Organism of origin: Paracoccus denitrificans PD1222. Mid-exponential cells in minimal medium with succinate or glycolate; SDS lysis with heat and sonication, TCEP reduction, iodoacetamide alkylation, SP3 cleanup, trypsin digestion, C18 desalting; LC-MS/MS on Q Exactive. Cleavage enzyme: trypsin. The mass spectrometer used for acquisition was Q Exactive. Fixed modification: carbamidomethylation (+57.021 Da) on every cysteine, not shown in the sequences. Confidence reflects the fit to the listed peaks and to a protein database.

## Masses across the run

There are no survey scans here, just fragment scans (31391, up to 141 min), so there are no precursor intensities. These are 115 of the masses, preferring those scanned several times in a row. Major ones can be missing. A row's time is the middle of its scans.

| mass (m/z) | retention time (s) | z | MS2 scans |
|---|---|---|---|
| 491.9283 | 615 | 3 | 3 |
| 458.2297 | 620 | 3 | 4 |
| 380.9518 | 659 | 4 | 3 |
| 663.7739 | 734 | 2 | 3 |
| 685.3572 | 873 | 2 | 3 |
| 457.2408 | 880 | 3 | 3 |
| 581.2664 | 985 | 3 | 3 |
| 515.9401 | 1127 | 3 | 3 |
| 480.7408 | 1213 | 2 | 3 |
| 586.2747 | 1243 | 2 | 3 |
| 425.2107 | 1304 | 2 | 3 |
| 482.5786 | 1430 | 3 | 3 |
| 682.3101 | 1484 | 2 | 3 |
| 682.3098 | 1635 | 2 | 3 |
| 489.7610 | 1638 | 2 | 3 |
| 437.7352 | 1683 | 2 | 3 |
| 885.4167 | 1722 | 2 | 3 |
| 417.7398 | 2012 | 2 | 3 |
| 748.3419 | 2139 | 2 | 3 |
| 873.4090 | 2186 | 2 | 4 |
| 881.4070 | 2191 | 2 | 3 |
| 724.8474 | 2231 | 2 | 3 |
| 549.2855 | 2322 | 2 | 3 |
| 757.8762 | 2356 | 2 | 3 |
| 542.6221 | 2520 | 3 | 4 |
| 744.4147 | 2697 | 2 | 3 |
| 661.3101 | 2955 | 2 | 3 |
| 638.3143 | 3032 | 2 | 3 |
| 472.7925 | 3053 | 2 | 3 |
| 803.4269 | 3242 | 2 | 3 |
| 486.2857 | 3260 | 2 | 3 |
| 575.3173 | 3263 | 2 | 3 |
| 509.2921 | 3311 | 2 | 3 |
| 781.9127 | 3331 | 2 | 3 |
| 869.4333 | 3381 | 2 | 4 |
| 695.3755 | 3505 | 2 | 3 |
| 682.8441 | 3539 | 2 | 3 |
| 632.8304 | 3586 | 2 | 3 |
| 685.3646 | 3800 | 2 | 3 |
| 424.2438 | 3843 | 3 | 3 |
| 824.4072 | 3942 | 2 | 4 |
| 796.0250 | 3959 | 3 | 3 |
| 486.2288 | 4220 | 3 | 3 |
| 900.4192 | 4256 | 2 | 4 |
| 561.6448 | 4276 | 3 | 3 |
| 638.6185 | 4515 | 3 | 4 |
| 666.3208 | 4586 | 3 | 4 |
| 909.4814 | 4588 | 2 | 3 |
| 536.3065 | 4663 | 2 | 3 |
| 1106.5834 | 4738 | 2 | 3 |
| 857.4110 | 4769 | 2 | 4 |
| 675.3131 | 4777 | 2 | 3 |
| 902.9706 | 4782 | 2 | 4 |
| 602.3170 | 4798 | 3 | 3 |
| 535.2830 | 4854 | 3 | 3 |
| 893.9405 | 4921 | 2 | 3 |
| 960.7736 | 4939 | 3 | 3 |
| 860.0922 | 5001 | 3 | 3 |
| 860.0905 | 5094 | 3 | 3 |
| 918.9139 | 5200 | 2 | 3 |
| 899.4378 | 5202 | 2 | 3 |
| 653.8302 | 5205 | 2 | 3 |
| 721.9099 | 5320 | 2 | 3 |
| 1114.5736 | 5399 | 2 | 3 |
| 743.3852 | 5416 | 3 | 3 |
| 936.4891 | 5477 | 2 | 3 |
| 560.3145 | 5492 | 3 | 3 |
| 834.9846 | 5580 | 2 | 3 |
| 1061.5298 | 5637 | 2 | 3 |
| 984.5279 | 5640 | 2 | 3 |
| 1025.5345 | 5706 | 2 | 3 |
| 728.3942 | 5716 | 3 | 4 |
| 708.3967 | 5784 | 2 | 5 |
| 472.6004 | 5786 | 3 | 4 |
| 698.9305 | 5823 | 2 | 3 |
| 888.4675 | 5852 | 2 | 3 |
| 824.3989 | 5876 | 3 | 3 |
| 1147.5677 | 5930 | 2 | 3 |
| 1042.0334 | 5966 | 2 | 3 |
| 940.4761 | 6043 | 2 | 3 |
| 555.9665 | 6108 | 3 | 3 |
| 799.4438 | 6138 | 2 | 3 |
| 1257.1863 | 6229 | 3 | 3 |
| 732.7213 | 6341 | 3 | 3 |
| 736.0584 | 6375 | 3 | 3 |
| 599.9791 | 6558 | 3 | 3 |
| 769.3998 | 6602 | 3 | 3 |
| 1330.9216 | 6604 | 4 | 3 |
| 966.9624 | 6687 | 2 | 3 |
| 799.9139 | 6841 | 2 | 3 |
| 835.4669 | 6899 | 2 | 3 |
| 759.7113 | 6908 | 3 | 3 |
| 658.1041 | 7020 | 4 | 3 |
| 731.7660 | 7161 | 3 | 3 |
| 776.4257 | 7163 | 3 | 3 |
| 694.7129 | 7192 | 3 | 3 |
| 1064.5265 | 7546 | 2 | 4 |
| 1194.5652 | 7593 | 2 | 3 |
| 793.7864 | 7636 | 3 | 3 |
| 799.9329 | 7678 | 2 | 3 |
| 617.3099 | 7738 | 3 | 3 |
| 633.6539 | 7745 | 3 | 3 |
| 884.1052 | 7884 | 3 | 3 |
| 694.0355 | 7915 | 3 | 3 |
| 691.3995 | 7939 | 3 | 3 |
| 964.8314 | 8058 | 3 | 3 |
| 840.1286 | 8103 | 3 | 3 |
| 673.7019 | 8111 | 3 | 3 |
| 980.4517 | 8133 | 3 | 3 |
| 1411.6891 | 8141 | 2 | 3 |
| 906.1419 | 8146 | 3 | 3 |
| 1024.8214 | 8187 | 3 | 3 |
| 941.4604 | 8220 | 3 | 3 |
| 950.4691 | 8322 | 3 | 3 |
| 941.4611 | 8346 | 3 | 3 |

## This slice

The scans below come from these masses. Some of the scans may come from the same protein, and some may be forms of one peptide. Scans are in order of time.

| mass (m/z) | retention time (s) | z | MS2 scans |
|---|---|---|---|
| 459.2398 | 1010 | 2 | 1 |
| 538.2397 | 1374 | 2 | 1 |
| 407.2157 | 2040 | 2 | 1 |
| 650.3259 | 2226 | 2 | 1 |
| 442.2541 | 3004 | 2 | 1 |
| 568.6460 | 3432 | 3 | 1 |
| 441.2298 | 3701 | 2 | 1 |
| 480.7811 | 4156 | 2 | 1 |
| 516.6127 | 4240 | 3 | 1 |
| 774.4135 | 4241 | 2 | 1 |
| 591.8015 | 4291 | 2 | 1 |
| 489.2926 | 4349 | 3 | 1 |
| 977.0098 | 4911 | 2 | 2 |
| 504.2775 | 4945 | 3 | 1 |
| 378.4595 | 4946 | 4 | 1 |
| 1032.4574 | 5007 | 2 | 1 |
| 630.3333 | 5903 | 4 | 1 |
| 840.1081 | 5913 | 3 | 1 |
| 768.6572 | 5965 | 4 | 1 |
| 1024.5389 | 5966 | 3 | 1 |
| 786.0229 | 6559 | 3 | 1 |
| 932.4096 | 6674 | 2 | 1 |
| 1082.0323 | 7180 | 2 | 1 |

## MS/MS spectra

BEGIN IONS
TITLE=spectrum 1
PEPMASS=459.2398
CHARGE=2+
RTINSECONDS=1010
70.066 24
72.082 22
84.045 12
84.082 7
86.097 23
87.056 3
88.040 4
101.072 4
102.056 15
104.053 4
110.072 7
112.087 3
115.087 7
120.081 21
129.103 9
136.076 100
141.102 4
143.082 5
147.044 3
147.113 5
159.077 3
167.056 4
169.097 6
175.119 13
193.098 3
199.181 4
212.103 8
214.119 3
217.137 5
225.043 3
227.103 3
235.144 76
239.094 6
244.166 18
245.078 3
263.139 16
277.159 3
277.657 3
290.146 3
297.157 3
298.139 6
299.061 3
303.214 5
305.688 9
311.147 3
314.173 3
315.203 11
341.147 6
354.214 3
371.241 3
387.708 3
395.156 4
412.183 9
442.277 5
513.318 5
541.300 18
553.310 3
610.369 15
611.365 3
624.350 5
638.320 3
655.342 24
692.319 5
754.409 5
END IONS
Ranking:
  YVNPEAPK - high, 99%
Protein: Extracellular solute-binding protein, family 5 (Pden_1807, A1B310)
Peak assignments:
m/z 136.076: imm. Y
m/z 235.144: a2
m/z 655.342: y6
m/z 70.066: imm. P
m/z 72.082: imm. V
m/z 541.300: y5
m/z 244.166: y2
m/z 263.139: b2
m/z 102.056: imm. E
m/z 84.045: imm. E-H2O
m/z 315.203: y3
m/z 129.103: y1-H2O
m/z 412.183: internal NPEA
m/z 212.103: internal NP
m/z 84.082: imm. K-NH3
m/z 169.097: internal AP
m/z 341.147: internal NPE
m/z 298.139: internal PEA
m/z 147.113: y1
m/z 754.409: y7
m/z 141.102: internal AP-CO
m/z 87.056: imm. N
m/z 214.119: internal VN
m/z 227.103: internal PE
m/z 638.320: y6-NH3
Likely interfering peptide: KQPAQAAAPAAPVR (3+, m/z 459.26): y1 175.119, b3 354.214, y3 371.241, y4 442.277, y5 513.318, b5 553.310, y6 610.369, b6 624.350

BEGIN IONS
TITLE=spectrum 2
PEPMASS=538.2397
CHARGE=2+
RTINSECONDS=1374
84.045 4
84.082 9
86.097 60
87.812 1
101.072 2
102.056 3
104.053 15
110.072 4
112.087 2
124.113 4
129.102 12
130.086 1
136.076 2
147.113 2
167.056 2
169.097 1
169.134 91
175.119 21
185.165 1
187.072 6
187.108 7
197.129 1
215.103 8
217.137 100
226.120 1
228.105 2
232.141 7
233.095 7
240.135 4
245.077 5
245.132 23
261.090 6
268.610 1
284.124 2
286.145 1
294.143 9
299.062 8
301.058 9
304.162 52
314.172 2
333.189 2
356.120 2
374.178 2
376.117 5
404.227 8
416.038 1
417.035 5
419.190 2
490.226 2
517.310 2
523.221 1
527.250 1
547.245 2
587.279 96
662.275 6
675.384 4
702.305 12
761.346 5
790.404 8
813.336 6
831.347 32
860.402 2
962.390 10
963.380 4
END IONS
Ranking:
  LMEDPADER - high, 99%
Protein: Extracellular solute-binding protein, family 5 (Pden_1807, A1B310)
Peak assignments:
m/z 217.137: a2
m/z 587.279: y5
m/z 86.097: imm. L/I
m/z 304.162: y2
m/z 831.347: y7
m/z 245.132: b2
m/z 175.119: y1
m/z 104.053: imm. M
m/z 702.305: y6
m/z 962.390: y8
m/z 294.143: y5++
m/z 233.095: internal ME-CO
m/z 813.336: y7-H2O
m/z 261.090: internal ME
m/z 187.072: internal AD
m/z 376.117: internal MED
m/z 245.077: internal ED
m/z 84.045: imm. E-H2O
m/z 102.056: imm. E
m/z 284.124: internal DPA
m/z 419.190: y3
m/z 112.087: imm. R-NH3
m/z 374.178: b3
m/z 490.226: y4
m/z 169.097: internal PA

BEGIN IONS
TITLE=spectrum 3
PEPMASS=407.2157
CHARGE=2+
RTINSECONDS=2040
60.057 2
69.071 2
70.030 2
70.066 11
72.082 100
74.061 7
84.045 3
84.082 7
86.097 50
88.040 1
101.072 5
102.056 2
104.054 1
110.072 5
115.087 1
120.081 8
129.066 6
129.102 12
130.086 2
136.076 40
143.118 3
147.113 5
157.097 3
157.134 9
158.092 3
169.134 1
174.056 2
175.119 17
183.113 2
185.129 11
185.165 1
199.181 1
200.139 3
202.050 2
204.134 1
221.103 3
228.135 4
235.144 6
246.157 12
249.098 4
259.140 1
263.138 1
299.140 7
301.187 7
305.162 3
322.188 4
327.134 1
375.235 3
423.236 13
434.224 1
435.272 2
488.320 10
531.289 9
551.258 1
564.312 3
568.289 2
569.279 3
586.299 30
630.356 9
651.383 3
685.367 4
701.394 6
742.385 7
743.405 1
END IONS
Ranking:
  AGVYTFR - high, 99%
Protein: Extracellular solute-binding protein, family 5 (Pden_1807, A1B310)
Peak assignments:
m/z 72.082: imm. V
m/z 136.076: imm. Y
m/z 586.299: y4
m/z 175.119: y1
m/z 423.236: y3
m/z 129.102: internal GV-CO
m/z 120.081: imm. F
m/z 742.385: y6
m/z 74.061: imm. T
m/z 235.144: internal VY-CO
m/z 129.066: b2
m/z 101.072: a2
m/z 322.188: y2
m/z 685.367: y5
m/z 228.135: b3
m/z 305.162: y2-NH3
m/z 158.092: y1-NH3
m/z 157.097: internal GV
m/z 200.139: a3
m/z 569.279: y4-NH3
m/z 568.289: y4-H2O
m/z 263.138: internal VY

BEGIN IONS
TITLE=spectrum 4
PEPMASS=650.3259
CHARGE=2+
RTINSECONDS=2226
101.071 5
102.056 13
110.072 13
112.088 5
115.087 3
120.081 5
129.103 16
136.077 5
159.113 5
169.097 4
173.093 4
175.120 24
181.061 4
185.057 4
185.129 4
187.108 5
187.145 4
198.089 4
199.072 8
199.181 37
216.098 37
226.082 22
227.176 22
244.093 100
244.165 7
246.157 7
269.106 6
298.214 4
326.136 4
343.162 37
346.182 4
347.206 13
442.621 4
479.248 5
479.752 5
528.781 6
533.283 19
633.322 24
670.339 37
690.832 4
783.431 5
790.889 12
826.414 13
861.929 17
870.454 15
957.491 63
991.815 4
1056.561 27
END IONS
Ranking:
  NEVSSIHWATR - high, 99%
Protein: Extracellular solute-binding protein, family 5 (Pden_1807, A1B310)
Peak assignments:
m/z 244.093: b2
m/z 957.491: y8
m/z 670.339: y5
m/z 216.098: a2
m/z 343.162: b3
m/z 1056.561: y9
m/z 175.120: y1
m/z 226.082: b2-H2O
m/z 533.283: y4
m/z 870.454: y7
m/z 110.072: imm. H
m/z 102.056: imm. E
m/z 347.206: y3
m/z 528.781: y9++
m/z 479.752: y8++ isotope
m/z 187.108: internal VS
m/z 112.088: imm. R-NH3
m/z 783.431: y6
m/z 159.113: internal VS-CO
m/z 479.248: y8++
m/z 173.093: internal AT
m/z 326.136: b3-NH3
m/z 169.097: internal VS-H2O

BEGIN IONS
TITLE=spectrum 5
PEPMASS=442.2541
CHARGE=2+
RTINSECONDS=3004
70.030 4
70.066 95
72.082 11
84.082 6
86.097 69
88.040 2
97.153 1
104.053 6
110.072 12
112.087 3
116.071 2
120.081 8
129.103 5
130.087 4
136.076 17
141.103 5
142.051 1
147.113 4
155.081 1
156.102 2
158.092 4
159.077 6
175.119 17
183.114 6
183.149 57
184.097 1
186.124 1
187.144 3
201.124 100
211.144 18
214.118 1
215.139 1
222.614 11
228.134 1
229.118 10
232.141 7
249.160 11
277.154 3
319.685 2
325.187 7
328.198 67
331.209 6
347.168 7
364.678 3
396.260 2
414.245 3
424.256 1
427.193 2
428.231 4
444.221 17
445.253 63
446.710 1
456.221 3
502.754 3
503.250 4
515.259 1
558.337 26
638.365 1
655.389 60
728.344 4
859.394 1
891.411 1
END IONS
Ranking:
  DLPINVGR - high, 99%
Protein: Extracellular solute-binding protein, family 5 (Pden_1807, A1B310)
Peak assignments:
m/z 201.124: a2
m/z 70.066: imm. P
m/z 86.097: imm. L/I
m/z 328.198: y6++
m/z 445.253: y4
m/z 655.389: y6
m/z 183.149: internal LP-CO
m/z 558.337: y5
m/z 211.144: internal LP
m/z 175.119: y1
m/z 72.082: imm. V
m/z 229.118: b2
m/z 232.141: y2
m/z 325.187: internal PIN
m/z 331.209: y3
m/z 428.231: y4-NH3
m/z 158.092: y1-NH3
m/z 112.087: imm. R-NH3
m/z 88.040: a1
m/z 319.685: y6-NH3++
m/z 638.365: y6-NH3
m/z 186.124: internal NV-CO
m/z 424.256: internal PINV
m/z 228.134: internal IN
m/z 214.118: internal NV

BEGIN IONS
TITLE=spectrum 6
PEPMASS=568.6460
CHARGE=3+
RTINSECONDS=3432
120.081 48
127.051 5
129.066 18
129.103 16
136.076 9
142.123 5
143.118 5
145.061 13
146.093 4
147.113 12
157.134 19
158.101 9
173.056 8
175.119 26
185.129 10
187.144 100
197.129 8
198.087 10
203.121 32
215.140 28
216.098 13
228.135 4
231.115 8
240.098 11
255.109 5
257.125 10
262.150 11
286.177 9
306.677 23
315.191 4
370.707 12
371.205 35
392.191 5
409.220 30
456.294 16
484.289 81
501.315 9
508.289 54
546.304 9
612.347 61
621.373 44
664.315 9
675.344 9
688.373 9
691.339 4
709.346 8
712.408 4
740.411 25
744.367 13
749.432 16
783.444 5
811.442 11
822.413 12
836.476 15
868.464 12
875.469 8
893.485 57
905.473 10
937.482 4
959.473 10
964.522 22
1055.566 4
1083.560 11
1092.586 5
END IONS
Ranking:
  RDVIQQAGSQIVFSR - high, 99%
Protein: Extracellular solute-binding protein, family 5 (Pden_1807, A1B310)
Peak assignments:
m/z 484.289: b4
m/z 612.347: b5
m/z 893.485: y8
m/z 508.289: y4
m/z 120.081: imm. F
m/z 621.373: y5
m/z 371.205: b3
m/z 409.220: y3
m/z 175.119: y1
m/z 740.411: b6
m/z 306.677: b5++
m/z 964.522: y9
m/z 129.066: internal AG
m/z 456.294: a4
m/z 749.432: y6
m/z 216.098: internal SQ
m/z 145.061: internal GS
m/z 868.464: b8
m/z 370.707: b6++
m/z 262.150: y2
m/z 811.442: b7
m/z 1083.560: b10
m/z 198.087: internal SQ-H2O
m/z 257.125: internal QQ
m/z 875.469: y8-H2O
m/z 255.109: b2-NH3
m/z 1092.586: y10
m/z 127.051: internal GS-H2O
m/z 783.444: a7
m/z 392.191: y3-NH3
m/z 712.408: a6
m/z 1055.566: a10
m/z 937.482: b9-H2O
Likely interfering peptide: TIAIESGAHFEGSVQR (3+, m/z 567.96): b2 215.140, b3 286.177, y5 546.304, y6 675.344, y7 822.413, y8 959.473

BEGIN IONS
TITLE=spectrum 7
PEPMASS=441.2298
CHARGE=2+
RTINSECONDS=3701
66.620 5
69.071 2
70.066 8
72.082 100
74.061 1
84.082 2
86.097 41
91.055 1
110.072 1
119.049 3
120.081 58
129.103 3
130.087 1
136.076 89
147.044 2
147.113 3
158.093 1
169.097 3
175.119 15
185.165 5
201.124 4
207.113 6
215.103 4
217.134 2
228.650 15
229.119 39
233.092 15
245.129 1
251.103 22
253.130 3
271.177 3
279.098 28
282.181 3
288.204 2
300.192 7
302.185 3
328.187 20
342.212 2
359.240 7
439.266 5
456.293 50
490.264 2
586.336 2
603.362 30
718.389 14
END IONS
Ranking:
  YDFPALR - high, 99%
Protein: Extracellular solute-binding protein, family 5 (Pden_1807, A1B310)
Peak assignments:
m/z 136.076: imm. Y
m/z 120.081: imm. F
m/z 456.293: y4
m/z 86.097: imm. L/I
m/z 603.362: y5
m/z 279.098: b2
m/z 251.103: a2
m/z 228.650: y4++
m/z 175.119: y1
m/z 718.389: y6
m/z 70.066: imm. P
m/z 359.240: y3
m/z 439.266: y4-NH3
m/z 282.181: internal PAL
m/z 302.185: y5++
m/z 169.097: internal PA
m/z 271.177: y2-NH3
m/z 288.204: y2
m/z 342.212: y3-NH3
m/z 586.336: y5-NH3
m/z 217.134: internal FP-CO
m/z 158.093: y1-NH3
m/z 245.129: internal FP

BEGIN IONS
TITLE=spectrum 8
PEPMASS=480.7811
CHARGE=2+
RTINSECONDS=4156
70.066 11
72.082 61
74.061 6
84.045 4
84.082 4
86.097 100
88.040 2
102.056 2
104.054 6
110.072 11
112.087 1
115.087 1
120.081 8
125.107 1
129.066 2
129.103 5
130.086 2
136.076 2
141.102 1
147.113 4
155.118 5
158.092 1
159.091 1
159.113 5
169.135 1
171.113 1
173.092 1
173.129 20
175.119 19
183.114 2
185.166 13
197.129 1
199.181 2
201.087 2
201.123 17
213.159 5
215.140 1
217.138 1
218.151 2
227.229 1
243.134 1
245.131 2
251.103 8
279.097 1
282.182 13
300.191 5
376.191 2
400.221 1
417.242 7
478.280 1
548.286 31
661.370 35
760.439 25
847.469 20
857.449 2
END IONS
Ranking:
  LSVIMLER - high, 99%
Protein: Extracellular solute-binding protein, family 5 (Pden_1807, A1B310)
Peak assignments:
m/z 86.097: imm. L/I
m/z 72.082: imm. V
m/z 661.370: y5
m/z 548.286: y4
m/z 760.439: y6
m/z 847.469: y7
m/z 173.129: a2
m/z 175.119: y1
m/z 201.123: b2
m/z 282.182: b3-H2O
m/z 185.166: internal VI-CO
m/z 417.242: y3
m/z 104.054: imm. M
m/z 213.159: internal VI
m/z 300.191: b3
m/z 84.045: imm. E-H2O
m/z 102.056: imm. E
m/z 183.114: b2-H2O
m/z 245.131: internal IM
m/z 215.140: internal LE-CO
m/z 112.087: imm. R-NH3
m/z 400.221: y3-NH3
m/z 217.138: internal IM-CO
m/z 158.092: y1-NH3
m/z 243.134: internal LE

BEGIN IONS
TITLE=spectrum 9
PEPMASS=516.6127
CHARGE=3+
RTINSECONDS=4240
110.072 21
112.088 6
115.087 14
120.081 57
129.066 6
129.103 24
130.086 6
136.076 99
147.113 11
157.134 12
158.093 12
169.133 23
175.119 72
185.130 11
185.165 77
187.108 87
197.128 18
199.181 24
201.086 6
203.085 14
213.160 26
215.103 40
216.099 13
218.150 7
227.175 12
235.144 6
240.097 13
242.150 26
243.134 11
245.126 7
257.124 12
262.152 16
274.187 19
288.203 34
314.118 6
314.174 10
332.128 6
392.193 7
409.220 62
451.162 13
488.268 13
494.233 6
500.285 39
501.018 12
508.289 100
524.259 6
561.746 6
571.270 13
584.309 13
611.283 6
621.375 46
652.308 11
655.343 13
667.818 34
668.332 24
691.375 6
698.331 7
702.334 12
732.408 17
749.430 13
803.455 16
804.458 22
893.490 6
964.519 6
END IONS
Against scan 6, this peptide measures about 156.10 Da lighter. Recurring here: that scan's y1, y2, y3, y4, y5, y6, y8 and y9. Shifted by that mass: that scan's b3 to 215.103 (b2 here), b6 to 584.309 (b5 here), b7 to 655.343 (b6 here).
Ranking:
  DVIQQAGSQIVFSR - high, 99%
Protein: Extracellular solute-binding protein, family 5 (Pden_1807, A1B310)
Peak assignments:
m/z 508.289: y4
m/z 187.108: a2
m/z 185.165: internal VI-CO
m/z 175.119: y1
m/z 409.220: y3
m/z 120.081: imm. F
m/z 621.375: y5
m/z 215.103: b2
m/z 213.160: internal VI
m/z 242.150: internal IQ
m/z 732.408: y6-NH3
m/z 262.152: y2
m/z 584.309: b5
m/z 216.099: internal SQ
m/z 655.343: b6
m/z 749.430: y6
m/z 257.124: internal QQ
m/z 158.093: y1-NH3
m/z 392.193: y3-NH3
m/z 245.126: y2-NH3
m/z 964.519: y9
m/z 112.088: imm. R-NH3
m/z 129.066: internal AG
m/z 893.490: y8

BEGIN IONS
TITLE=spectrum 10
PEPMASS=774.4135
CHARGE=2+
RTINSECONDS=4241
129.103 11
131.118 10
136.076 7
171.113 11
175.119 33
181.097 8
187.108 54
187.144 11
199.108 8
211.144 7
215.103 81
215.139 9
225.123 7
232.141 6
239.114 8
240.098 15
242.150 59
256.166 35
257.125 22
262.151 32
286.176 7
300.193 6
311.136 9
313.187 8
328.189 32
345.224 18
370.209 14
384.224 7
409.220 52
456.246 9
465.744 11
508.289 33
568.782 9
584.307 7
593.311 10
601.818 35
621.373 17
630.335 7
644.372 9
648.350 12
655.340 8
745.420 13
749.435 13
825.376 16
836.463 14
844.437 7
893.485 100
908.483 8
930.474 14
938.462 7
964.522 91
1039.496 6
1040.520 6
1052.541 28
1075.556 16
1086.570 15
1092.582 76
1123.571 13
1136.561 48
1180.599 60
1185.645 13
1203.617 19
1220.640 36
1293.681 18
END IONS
The same neutral mass as scan 9, at another charge and at about the same time. The peaks in common include that scan's y1, y2, y3, y4, y5, y6, y8 and y9.
Ranking:
  DVIQQAGSQIVFSR - high, 99%
Protein: Extracellular solute-binding protein, family 5 (Pden_1807, A1B310)
Peak assignments:
m/z 893.485: y8
m/z 964.522: y9
m/z 215.103: b2
m/z 1092.582: y10
m/z 242.150: internal IQ
m/z 187.108: a2
m/z 409.220: y3
m/z 1220.640: y11
m/z 601.818: y11-H2O++
m/z 508.289: y4
m/z 175.119: y1
m/z 328.189: b3
m/z 262.151: y2
m/z 257.125: internal QQ
m/z 1203.617: y11-NH3
m/z 621.373: y5
m/z 1075.556: y10-NH3
m/z 836.463: y7
m/z 370.209: internal IQQ
m/z 749.435: y6
m/z 456.246: b4
m/z 655.340: b6
m/z 584.307: b5
m/z 300.193: a3
Likely interfering peptide: AAILGASGYTGAELVR (2+, m/z 774.92): b3 256.166, y6 644.372, y7 745.420, y8 908.483, y10 1052.541, y11 1123.571, y12 1180.599, y13 1293.681

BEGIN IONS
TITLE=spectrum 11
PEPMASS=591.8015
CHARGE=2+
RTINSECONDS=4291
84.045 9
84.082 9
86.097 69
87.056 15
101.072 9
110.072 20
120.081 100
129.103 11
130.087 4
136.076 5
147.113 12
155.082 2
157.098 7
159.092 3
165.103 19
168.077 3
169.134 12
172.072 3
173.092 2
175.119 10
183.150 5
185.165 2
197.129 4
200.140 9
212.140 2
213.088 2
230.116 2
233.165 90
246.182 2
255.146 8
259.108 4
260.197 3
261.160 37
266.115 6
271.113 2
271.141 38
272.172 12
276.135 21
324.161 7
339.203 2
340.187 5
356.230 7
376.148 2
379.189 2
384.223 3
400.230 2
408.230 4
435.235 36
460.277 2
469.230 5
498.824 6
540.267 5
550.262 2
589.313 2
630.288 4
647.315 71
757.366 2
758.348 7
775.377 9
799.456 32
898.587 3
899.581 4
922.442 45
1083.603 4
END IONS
Ranking:
  FIFQPDYPR - high, 99%
Protein: Extracellular solute-binding protein, family 5 (Pden_1807, A1B310)
Peak assignments:
m/z 120.081: imm. F
m/z 233.165: a2
m/z 647.315: y5
m/z 86.097: imm. L/I
m/z 922.442: y7
m/z 261.160: b2
m/z 435.235: y3
m/z 276.135: internal FQ
m/z 272.172: y2
m/z 175.119: y1
m/z 101.072: imm. Q
m/z 775.377: y6
m/z 84.045: imm. Q-NH3
m/z 255.146: y2-NH3
m/z 758.348: y6-NH3
m/z 324.161: y5++
m/z 136.076: imm. Y
m/z 408.230: b3
m/z 630.288: y5-NH3
m/z 550.262: y4
m/z 376.148: internal PDY
m/z 213.088: internal PD
m/z 757.366: y6-H2O
m/z 379.189: y6-H2O++

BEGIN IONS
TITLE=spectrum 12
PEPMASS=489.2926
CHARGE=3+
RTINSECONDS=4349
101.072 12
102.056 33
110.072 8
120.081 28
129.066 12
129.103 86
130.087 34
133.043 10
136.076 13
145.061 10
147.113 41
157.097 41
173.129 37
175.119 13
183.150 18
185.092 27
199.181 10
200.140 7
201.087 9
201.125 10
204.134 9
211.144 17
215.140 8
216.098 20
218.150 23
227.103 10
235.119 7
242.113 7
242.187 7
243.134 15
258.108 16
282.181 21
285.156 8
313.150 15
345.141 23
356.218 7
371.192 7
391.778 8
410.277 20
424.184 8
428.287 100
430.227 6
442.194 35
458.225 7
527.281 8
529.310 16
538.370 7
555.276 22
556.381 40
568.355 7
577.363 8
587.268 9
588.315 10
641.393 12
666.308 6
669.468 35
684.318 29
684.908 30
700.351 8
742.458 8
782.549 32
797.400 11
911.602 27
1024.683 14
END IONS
Ranking:
  PSGAELELLKPLAK - high, 99%
Protein: Extracellular solute-binding protein, family 5 (Pden_1807, A1B310)
Peak assignments:
m/z 428.287: y4
m/z 129.103: y1-H2O
m/z 157.097: a2
m/z 147.113: y1
m/z 556.381: y5
m/z 442.194: b5
m/z 669.468: y6
m/z 130.087: y1-NH3
m/z 102.056: imm. E
m/z 782.549: y7
m/z 684.908: y13++
m/z 684.318: b7
m/z 911.602: y8
m/z 185.092: b2
m/z 218.150: y2
m/z 345.141: internal SGAE
m/z 555.276: b6
m/z 282.181: internal PLA
m/z 410.277: y4-H2O
m/z 216.098: internal SGA
m/z 183.150: internal PL-CO
m/z 211.144: internal PL
m/z 258.108: internal GAE
m/z 243.134: internal EL
m/z 313.150: b4
m/z 1024.683: y9
m/z 101.072: internal GA-CO
m/z 641.393: y12++
m/z 129.066: internal GA
m/z 797.400: b8
m/z 145.061: internal SG
m/z 201.125: y2-NH3
m/z 201.087: internal AE
m/z 424.184: b5-H2O
m/z 577.363: y10++
m/z 391.778: y7++
m/z 215.140: internal EL-CO
m/z 527.281: a6
m/z 285.156: a4
m/z 242.187: internal LK
m/z 371.192: internal GAEL
m/z 356.218: internal LEL
m/z 568.355: y10-H2O++
m/z 200.140: y2-H2O
m/z 242.113: b3
m/z 666.308: b7-H2O

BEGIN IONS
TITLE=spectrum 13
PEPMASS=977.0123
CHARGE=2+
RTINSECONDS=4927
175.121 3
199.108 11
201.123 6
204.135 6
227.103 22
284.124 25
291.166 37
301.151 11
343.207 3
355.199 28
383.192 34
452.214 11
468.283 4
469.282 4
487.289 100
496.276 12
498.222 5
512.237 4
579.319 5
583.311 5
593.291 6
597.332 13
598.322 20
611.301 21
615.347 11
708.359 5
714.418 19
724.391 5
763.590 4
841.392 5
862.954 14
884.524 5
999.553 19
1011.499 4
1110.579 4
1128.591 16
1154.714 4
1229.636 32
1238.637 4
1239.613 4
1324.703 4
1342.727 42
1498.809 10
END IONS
Ranking:
  DLPEGVLTEDAVVQPVSGK - high, 99%
Protein: Extracellular solute-binding protein, family 5 (Pden_1807, A1B310)
Peak assignments:
m/z 487.289: y5
m/z 1342.727: y13
m/z 291.166: y3
m/z 383.192: internal PEGV
m/z 1229.636: y12
m/z 284.124: internal PEG
m/z 227.103: internal PE
m/z 611.301: b6
m/z 598.322: y6-NH3
m/z 999.553: y10
m/z 714.418: y7
m/z 1128.591: y11
m/z 862.954: y17++
m/z 597.332: y6-H2O
m/z 496.276: internal PEGVL
m/z 615.347: y6
m/z 199.108: internal PE-CO
m/z 1498.809: y15
m/z 204.135: y2
m/z 201.123: a2
m/z 593.291: b6-H2O
m/z 583.311: a6
m/z 724.391: b7
m/z 884.524: y9
m/z 1110.579: y11-H2O
m/z 469.282: y5-H2O
m/z 1239.613: b12
m/z 1324.703: y13-H2O
m/z 512.237: b5

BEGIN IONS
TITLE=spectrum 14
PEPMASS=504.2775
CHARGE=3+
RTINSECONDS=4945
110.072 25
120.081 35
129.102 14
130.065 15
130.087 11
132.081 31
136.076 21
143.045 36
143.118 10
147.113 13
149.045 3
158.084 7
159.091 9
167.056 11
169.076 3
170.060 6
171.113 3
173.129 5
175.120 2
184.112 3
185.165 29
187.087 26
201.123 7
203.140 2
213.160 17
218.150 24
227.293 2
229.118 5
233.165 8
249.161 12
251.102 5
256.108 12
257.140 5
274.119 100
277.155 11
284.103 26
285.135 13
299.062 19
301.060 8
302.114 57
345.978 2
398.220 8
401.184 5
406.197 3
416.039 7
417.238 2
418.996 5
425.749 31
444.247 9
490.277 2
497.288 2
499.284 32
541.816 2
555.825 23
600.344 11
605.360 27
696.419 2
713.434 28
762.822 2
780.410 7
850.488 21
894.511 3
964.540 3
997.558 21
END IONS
Ranking:
  DWVIFHLRPEAK - high, 99%
Protein: Extracellular solute-binding protein, family 5 (Pden_1807, A1B310)
Peak assignments:
m/z 274.119: a2
m/z 302.114: b2
m/z 120.081: imm. F
m/z 499.284: y8++
m/z 425.749: y7++
m/z 185.165: internal VI-CO
m/z 713.434: y6
m/z 605.360: y10++
m/z 284.103: b2-H2O
m/z 110.072: imm. H
m/z 218.150: y2
m/z 555.825: y9++
m/z 850.488: y7
m/z 997.558: y8
m/z 213.160: internal VI
m/z 129.102: y1-H2O
m/z 285.135: internal FH
m/z 147.113: y1
m/z 130.087: y1-NH3
m/z 600.344: y5
m/z 444.247: y4
m/z 159.091: imm. W
m/z 398.220: internal IFH
m/z 201.123: y2-NH3
m/z 257.140: internal FH-CO
m/z 401.184: b3
m/z 490.277: y8-H2O++
m/z 417.238: y7-NH3++
m/z 497.288: internal VIFH

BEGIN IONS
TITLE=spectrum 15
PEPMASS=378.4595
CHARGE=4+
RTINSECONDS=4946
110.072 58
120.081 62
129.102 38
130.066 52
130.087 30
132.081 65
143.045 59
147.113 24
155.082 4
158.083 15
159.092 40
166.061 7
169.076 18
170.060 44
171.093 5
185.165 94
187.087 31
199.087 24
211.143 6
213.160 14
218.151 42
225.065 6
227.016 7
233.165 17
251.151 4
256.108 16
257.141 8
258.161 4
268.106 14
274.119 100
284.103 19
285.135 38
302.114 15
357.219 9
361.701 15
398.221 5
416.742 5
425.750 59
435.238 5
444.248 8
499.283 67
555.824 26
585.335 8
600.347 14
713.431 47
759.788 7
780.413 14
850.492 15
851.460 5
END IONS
Same neutral mass as scan 14, at another charge and at about the same time. The peaks in common include that scan's y2, y4, y5, y6, y7, y7++, y8++ and y9++.
Ranking:
  DWVIFHLRPEAK - high, 99%
Protein: Extracellular solute-binding protein, family 5 (Pden_1807, A1B310)
Peak assignments:
m/z 274.119: a2
m/z 185.165: internal VI-CO
m/z 499.283: y8++
m/z 120.081: imm. F
m/z 425.750: y7++
m/z 110.072: imm. H
m/z 713.431: y6
m/z 218.151: y2
m/z 159.092: imm. W
m/z 285.135: internal FH
m/z 129.102: y1-H2O
m/z 130.087: y1-NH3
m/z 555.824: y9++
m/z 147.113: y1
m/z 284.103: b2-H2O
m/z 850.492: y7
m/z 302.114: b2
m/z 213.160: internal VI
m/z 600.347: y5
m/z 357.219: y6++
m/z 257.141: internal FH-CO
m/z 444.248: y4
m/z 398.221: internal IFH
m/z 416.742: y7-H2O++
m/z 251.151: internal HL

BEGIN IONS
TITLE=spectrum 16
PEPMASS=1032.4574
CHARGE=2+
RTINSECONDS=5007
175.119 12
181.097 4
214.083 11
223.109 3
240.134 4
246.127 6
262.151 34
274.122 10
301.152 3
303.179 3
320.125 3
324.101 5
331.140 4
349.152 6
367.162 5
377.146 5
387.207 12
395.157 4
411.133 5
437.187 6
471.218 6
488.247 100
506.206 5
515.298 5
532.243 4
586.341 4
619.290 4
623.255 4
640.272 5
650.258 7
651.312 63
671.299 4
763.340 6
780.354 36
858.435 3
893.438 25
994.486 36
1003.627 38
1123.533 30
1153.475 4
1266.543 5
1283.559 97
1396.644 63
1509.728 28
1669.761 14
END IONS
Ranking:
  GSSYCLLCETIEYPESR - high, 99%
Protein: Extracellular solute-binding protein, family 5 (Pden_1807, A1B310)
Peak assignments:
m/z 488.247: y4
m/z 1283.559: y10
m/z 651.312: y5
m/z 1396.644: y11
m/z 780.354: y6
m/z 994.486: y8
m/z 262.151: y2
m/z 1123.533: y9
m/z 1509.728: y12
m/z 893.438: y7
m/z 1669.761: y13
m/z 175.119: y1
m/z 387.207: internal CLL
m/z 214.083: b3-H2O
m/z 274.122: internal CL
m/z 650.258: b6-H2O
m/z 763.340: b7-H2O
m/z 246.127: internal CL-CO
m/z 437.187: internal YCL
m/z 471.218: y4-NH3
m/z 324.101: internal YC
m/z 411.133: internal SYC
m/z 377.146: b4-H2O
m/z 367.162: a4
m/z 1266.543: b11-H2O
m/z 1153.475: b10-H2O
m/z 395.157: b4

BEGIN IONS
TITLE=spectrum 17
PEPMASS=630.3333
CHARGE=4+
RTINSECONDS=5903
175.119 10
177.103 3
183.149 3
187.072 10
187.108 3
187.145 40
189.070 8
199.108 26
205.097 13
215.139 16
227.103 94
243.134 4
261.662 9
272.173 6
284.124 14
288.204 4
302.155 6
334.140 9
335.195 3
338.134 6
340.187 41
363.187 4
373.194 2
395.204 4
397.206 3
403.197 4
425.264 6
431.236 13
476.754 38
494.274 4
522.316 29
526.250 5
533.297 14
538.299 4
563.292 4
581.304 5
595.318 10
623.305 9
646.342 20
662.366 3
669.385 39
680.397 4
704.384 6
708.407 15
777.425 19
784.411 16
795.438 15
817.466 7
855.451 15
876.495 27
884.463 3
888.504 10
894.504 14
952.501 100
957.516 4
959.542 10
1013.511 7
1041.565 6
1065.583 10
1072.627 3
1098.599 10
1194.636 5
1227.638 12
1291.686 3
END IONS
Ranking:
  TIVSHGISVFGEPELPADFPHLR - high, 99%
Protein: Extracellular solute-binding protein, family 5 (Pden_1807, A1B310)
Peak assignments:
m/z 952.501: y8
m/z 227.103: internal EP
m/z 340.187: internal PEL
m/z 187.145: a2
m/z 669.385: y5
m/z 476.754: y8++
m/z 522.316: y4
m/z 876.495: b9-H2O
m/z 199.108: internal EP-CO
m/z 646.342: y11++
m/z 777.425: b8-H2O
m/z 215.139: b2
m/z 784.411: y6
m/z 708.407: b7
m/z 795.438: b8
m/z 855.451: y7
m/z 894.504: b9
m/z 284.124: internal GEP
m/z 533.297: y9++
m/z 205.097: internal FG
m/z 431.236: y11+++
m/z 1227.638: b12
m/z 1065.583: y9
m/z 175.119: y1
m/z 595.318: b6
m/z 187.072: internal GE
m/z 1098.599: b11
m/z 334.140: internal FGE
m/z 623.305: internal PELPAD
m/z 261.662: y4++
m/z 1041.565: b10
m/z 425.264: y3
m/z 1194.636: y10
m/z 538.299: b5
m/z 395.204: internal SHGI
m/z 288.204: y2
m/z 243.134: internal EL
m/z 1291.686: y11
m/z 397.206: internal LPAD
m/z 187.108: internal VS
m/z 177.103: internal FG-CO
m/z 335.195: y5++

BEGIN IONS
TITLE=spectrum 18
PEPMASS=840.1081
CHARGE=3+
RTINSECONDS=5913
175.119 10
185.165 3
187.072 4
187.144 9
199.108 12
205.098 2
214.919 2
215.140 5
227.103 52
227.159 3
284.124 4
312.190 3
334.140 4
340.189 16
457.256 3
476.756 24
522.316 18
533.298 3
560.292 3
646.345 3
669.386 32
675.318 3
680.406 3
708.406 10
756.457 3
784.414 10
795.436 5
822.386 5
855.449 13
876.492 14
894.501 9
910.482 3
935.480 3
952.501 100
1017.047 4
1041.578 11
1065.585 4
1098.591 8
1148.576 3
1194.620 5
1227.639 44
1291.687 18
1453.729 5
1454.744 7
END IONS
The same neutral mass as scan 17, at another charge and at about the same time. The peaks in common include scan 17's y7, y8, y8++, y9, y9++, y10, y11 and y11++.
Ranking:
  TIVSHGISVFGEPELPADFPHLR - high, 99%
Protein: Extracellular solute-binding protein, family 5 (Pden_1807, A1B310)
Peak assignments:
m/z 952.501: y8
m/z 227.103: internal EP
m/z 1227.639: b12
m/z 669.386: y5
m/z 476.756: y8++
m/z 522.316: y4
m/z 1291.687: y11
m/z 340.189: internal PEL
m/z 876.492: b9-H2O
m/z 855.449: y7
m/z 199.108: internal EP-CO
m/z 1041.578: b10
m/z 708.406: b7
m/z 784.414: y6
m/z 175.119: y1
m/z 894.501: b9
m/z 187.144: a2
m/z 1098.591: b11
m/z 1454.744: b14 isotope
m/z 795.436: b8
m/z 1453.729: b14
m/z 215.140: b2
m/z 1194.620: y10
m/z 284.124: internal GEP
m/z 1065.585: y9
m/z 334.140: internal FGE
m/z 187.072: internal GE
m/z 646.345: y11++
m/z 935.480: y8-NH3
m/z 680.406: a7
m/z 533.298: y9++
m/z 205.098: internal FG

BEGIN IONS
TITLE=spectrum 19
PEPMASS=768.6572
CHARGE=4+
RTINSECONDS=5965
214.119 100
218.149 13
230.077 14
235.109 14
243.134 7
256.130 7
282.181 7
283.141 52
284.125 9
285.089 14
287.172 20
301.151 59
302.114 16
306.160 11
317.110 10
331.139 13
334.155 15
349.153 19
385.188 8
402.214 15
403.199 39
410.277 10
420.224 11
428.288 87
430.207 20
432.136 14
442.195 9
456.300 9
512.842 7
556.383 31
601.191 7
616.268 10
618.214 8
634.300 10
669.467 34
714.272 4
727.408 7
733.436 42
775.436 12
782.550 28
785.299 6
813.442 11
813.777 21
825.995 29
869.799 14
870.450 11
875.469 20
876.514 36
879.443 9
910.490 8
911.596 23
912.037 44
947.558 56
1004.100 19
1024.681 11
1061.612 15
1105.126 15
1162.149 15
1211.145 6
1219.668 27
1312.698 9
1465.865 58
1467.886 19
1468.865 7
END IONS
Against scan 12, the neutral mass is about 1605.74 Da heavier. The peaks in common include that scan's y2, y4, y5, y6, y7, y8 and y9.
Ranking:
  VNSFWDNSDLAATGKPSGAELELLKPLAK - high, 99%
Protein: Extracellular solute-binding protein, family 5 (Pden_1807, A1B310)
Peak assignments:
m/z 214.119: b2
m/z 428.288: y4
m/z 301.151: b3
m/z 1465.865: y14
m/z 947.558: y19++
m/z 283.141: b3-H2O
m/z 912.037: y18++
m/z 733.436: y14++
m/z 876.514: y17++
m/z 669.467: y6
m/z 556.383: y5
m/z 825.995: y16++
m/z 782.550: y7
m/z 1219.668: y24++
m/z 911.596: y8
m/z 813.777: y24+++ isotope
m/z 875.469: y25+++
m/z 287.172: internal TGK
m/z 430.207: b4-H2O
m/z 1004.100: y20++
m/z 349.153: internal NSF
m/z 302.114: internal WD
m/z 334.155: internal FW
m/z 1162.149: y23++
m/z 1061.612: y21++
m/z 1105.126: y22++
m/z 230.077: internal DN
m/z 235.109: internal SF
m/z 432.136: internal DNSD
m/z 218.149: y2
m/z 331.139: internal NSF-H2O
m/z 813.442: y24+++
m/z 1024.681: y9
m/z 306.160: internal FW-CO
m/z 634.300: b5
m/z 317.110: internal DNS
m/z 410.277: y4-H2O
m/z 1312.698: y25++
m/z 456.300: y8++
m/z 284.125: b3-NH3
m/z 442.195: internal PSGAE
m/z 282.181: internal PLA
m/z 512.842: y9++
m/z 243.134: internal EL
m/z 1211.145: y24-NH3++

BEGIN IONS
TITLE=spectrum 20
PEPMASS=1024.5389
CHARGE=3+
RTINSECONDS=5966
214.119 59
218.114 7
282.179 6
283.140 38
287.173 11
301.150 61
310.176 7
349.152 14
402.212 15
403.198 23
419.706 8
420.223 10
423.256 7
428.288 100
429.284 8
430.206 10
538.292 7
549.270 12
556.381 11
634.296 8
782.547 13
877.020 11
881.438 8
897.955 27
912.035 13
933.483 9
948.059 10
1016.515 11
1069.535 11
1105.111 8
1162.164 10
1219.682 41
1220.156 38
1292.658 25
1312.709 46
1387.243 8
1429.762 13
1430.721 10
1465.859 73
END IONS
Same neutral mass as scan 19, in a different charge state and at about the same time. The peaks in common include that scan's y5, y7, y14, y18++, y22++, y23++, y24++ and y25++.
Ranking:
  VNSFWDNSDLAATGKPSGAELELLKPLAK - fairly high, 90%
Protein: Extracellular solute-binding protein, family 5 (Pden_1807, A1B310)
Peak assignments:
m/z 428.288: y4
m/z 1465.859: y14
m/z 301.150: b3
m/z 214.119: b2
m/z 1312.709: y25++
m/z 1219.682: y24++
m/z 283.140: b3-H2O
m/z 349.152: internal NSF
m/z 1429.762: y27++
m/z 782.547: y7
m/z 912.035: y18++
m/z 287.173: internal TGK
m/z 556.381: y5
m/z 430.206: b4-H2O
m/z 1162.164: y23++
m/z 1105.111: y22++
m/z 634.296: b5
m/z 282.179: internal PLA

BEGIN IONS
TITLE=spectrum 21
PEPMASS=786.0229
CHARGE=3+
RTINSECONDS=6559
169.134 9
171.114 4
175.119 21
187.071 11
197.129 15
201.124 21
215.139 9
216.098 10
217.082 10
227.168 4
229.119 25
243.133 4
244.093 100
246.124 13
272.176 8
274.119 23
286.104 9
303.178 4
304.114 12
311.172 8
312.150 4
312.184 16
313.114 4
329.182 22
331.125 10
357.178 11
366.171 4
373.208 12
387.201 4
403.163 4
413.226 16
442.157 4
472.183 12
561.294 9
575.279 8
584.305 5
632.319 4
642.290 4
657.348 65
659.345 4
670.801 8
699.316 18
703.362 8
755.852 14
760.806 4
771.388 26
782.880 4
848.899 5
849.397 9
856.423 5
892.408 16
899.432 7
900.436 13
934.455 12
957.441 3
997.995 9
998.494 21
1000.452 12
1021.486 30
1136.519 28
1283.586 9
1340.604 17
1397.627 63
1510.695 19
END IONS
Ranking:
  GGEISESWLGGFDSYNPFTHR - high, 99%
Protein: Extracellular solute-binding protein, family 5 (Pden_1807, A1B310)
Peak assignments:
m/z 244.093: b3
m/z 657.348: y5
m/z 1397.627: y12
m/z 1021.486: y8
m/z 1136.519: y9
m/z 771.388: y6
m/z 274.119: internal SW
m/z 329.182: y5++
m/z 201.124: internal IS
m/z 175.119: y1
m/z 1510.695: y13
m/z 699.316: y12++
m/z 1340.604: y11
m/z 413.226: y3
m/z 892.408: y15++
m/z 755.852: y13++
m/z 246.124: internal SW-CO
m/z 934.455: y7
m/z 1000.452: y17++
m/z 304.114: internal SES
m/z 187.071: internal GE
m/z 357.178: b4
m/z 217.082: internal SE
m/z 216.098: a3
m/z 215.139: internal EI-CO
m/z 286.104: internal SES-H2O
m/z 1283.586: y10
m/z 849.397: y14++ isotope
m/z 670.801: y11++
m/z 848.899: y14++
m/z 387.201: internal SWL
m/z 243.133: internal EI
m/z 403.163: internal ESW
m/z 642.290: y10++
m/z 171.114: internal LG

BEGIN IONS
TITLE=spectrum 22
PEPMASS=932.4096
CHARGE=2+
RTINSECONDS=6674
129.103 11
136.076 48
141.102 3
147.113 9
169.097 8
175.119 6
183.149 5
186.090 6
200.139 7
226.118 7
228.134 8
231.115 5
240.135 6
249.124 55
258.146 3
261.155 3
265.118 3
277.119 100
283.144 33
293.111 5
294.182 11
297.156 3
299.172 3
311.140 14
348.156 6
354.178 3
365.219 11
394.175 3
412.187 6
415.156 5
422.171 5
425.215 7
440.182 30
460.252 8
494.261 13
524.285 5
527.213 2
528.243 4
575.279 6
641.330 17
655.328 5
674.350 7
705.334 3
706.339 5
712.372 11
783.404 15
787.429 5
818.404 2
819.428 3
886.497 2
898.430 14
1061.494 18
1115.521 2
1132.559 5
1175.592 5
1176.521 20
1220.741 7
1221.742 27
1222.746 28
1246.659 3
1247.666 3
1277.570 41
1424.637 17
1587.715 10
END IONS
Ranking:
  FEYFTDYDAAFEAFK - high, 99%
Protein: Extracellular solute-binding protein, family 5 (Pden_1807, A1B310)
Peak assignments:
m/z 277.119: b2
m/z 249.124: a2
m/z 136.076: imm. Y
m/z 1277.570: y11
m/z 283.144: internal YF-CO
m/z 440.182: b3
m/z 1176.521: y10
m/z 1061.494: y9
m/z 1424.637: y12
m/z 641.330: y5
m/z 783.404: y7
m/z 898.430: y8
m/z 311.140: internal YF
m/z 494.261: y4
m/z 294.182: y2
m/z 129.103: y1-H2O
m/z 712.372: y6
m/z 365.219: y3
m/z 1587.715: y13
m/z 147.113: y1
m/z 412.187: a3
m/z 348.156: internal AFE
m/z 422.171: b3-H2O
m/z 293.111: internal EY
m/z 265.118: internal EY-CO
m/z 527.213: internal YFTD

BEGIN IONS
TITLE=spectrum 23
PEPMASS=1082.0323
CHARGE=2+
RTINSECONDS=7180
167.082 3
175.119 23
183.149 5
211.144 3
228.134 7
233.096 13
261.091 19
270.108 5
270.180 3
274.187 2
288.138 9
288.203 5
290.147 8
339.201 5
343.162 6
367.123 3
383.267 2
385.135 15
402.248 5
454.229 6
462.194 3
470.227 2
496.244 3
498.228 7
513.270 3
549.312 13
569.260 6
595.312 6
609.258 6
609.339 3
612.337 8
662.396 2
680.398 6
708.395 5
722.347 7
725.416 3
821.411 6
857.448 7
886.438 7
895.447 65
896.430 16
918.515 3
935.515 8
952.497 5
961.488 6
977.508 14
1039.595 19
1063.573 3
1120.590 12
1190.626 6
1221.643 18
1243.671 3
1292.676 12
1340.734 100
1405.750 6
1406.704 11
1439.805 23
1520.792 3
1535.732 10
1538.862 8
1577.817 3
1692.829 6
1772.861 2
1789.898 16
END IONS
Ranking:
  EMLPN(deam)GDLATGQSWIFNLR - fairly high, 90%
Protein: Extracellular solute-binding protein, family 5 (Pden_1807, A1B310)
Peak assignments:
m/z 895.447: y16++
m/z 175.119: y1
m/z 261.091: b2
m/z 1221.643: y10
m/z 1789.898: y16
m/z 385.135: internal PN(deam)GD
m/z 549.312: y4
m/z 233.096: a2
m/z 1120.590: y9
m/z 1292.676: y11
m/z 935.515: y7
m/z 886.438: y16-H2O++
m/z 1405.750: y12
m/z 569.260: internal PN(deam)GDLA
m/z 1692.829: y15
m/z 288.203: y2
m/z 402.248: y3
m/z 270.108: internal PN(deam)G
m/z 1063.573: y8
m/z 1577.817: y14
m/z 1520.792: y13
m/z 662.396: y5
m/z 1772.861: y16-NH3

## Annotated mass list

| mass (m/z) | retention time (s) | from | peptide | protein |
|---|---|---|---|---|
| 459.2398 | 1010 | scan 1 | YVNPEAPK | Extracellular solute-binding protein, family 5 (A1B310) |
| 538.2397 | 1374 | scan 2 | LMEDPADER | Extracellular solute-binding protein, family 5 (A1B310) |
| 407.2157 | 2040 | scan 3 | AGVYTFR | Extracellular solute-binding protein, family 5 (A1B310) |
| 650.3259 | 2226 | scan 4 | NEVSSIHWATR | Extracellular solute-binding protein, family 5 (A1B310) |
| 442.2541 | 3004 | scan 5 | DLPINVGR | Extracellular solute-binding protein, family 5 (A1B310) |
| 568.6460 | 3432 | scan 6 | RDVIQQAGSQIVFSR | Extracellular solute-binding protein, family 5 (A1B310) |
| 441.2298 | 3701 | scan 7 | YDFPALR | Extracellular solute-binding protein, family 5 (A1B310) |
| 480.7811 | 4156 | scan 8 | LSVIMLER | Extracellular solute-binding protein, family 5 (A1B310) |
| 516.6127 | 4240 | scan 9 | DVIQQAGSQIVFSR | Extracellular solute-binding protein, family 5 (A1B310) |
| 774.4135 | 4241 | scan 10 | DVIQQAGSQIVFSR | Extracellular solute-binding protein, family 5 (A1B310) |
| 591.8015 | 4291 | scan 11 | FIFQPDYPR | Extracellular solute-binding protein, family 5 (A1B310) |
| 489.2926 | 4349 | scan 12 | PSGAELELLKPLAK | Extracellular solute-binding protein, family 5 (A1B310) |
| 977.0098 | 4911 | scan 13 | DLPEGVLTEDAVVQPVSGK | Extracellular solute-binding protein, family 5 (A1B310) |
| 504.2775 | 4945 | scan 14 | DWVIFHLRPEAK | Extracellular solute-binding protein, family 5 (A1B310) |
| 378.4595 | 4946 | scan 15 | DWVIFHLRPEAK | Extracellular solute-binding protein, family 5 (A1B310) |
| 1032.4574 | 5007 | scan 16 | GSSYCLLCETIEYPESR | Extracellular solute-binding protein, family 5 (A1B310) |
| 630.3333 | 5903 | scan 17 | TIVSHGISVFGEPELPADFPHLR | Extracellular solute-binding protein, family 5 (A1B310) |
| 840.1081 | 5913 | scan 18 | TIVSHGISVFGEPELPADFPHLR | Extracellular solute-binding protein, family 5 (A1B310) |
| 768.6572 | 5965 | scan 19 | VNSFWDNSDLAATGKPSGAELELLKPLAK | Extracellular solute-binding protein, family 5 (A1B310) |
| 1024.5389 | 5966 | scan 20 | VNSFWDNSDLAATGKPSGAELELLKPLAK | Extracellular solute-binding protein, family 5 (A1B310) |
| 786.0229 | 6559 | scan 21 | GGEISESWLGGFDSYNPFTHR | Extracellular solute-binding protein, family 5 (A1B310) |
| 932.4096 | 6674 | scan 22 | FEYFTDYDAAFEAFK | Extracellular solute-binding protein, family 5 (A1B310) |
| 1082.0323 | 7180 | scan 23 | EMLPN(deam)GDLATGQSWIFNLR | Extracellular solute-binding protein, family 5 (A1B310) |

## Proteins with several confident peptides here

- Scans 1, 2, 3, 4, 5, 6, 7, 8, 9, 10, 11, 12, 13, 14, 15, 16, 17, 18, 19, 20, 21, 22 and 23: 19 peptides of Extracellular solute-binding protein, family 5 (Pden_1807, A1B310). These scans cover residues 77-128, 134-179, 227-250, 297-304, 312-351, 358-376 and 410-457 of its 665 residues.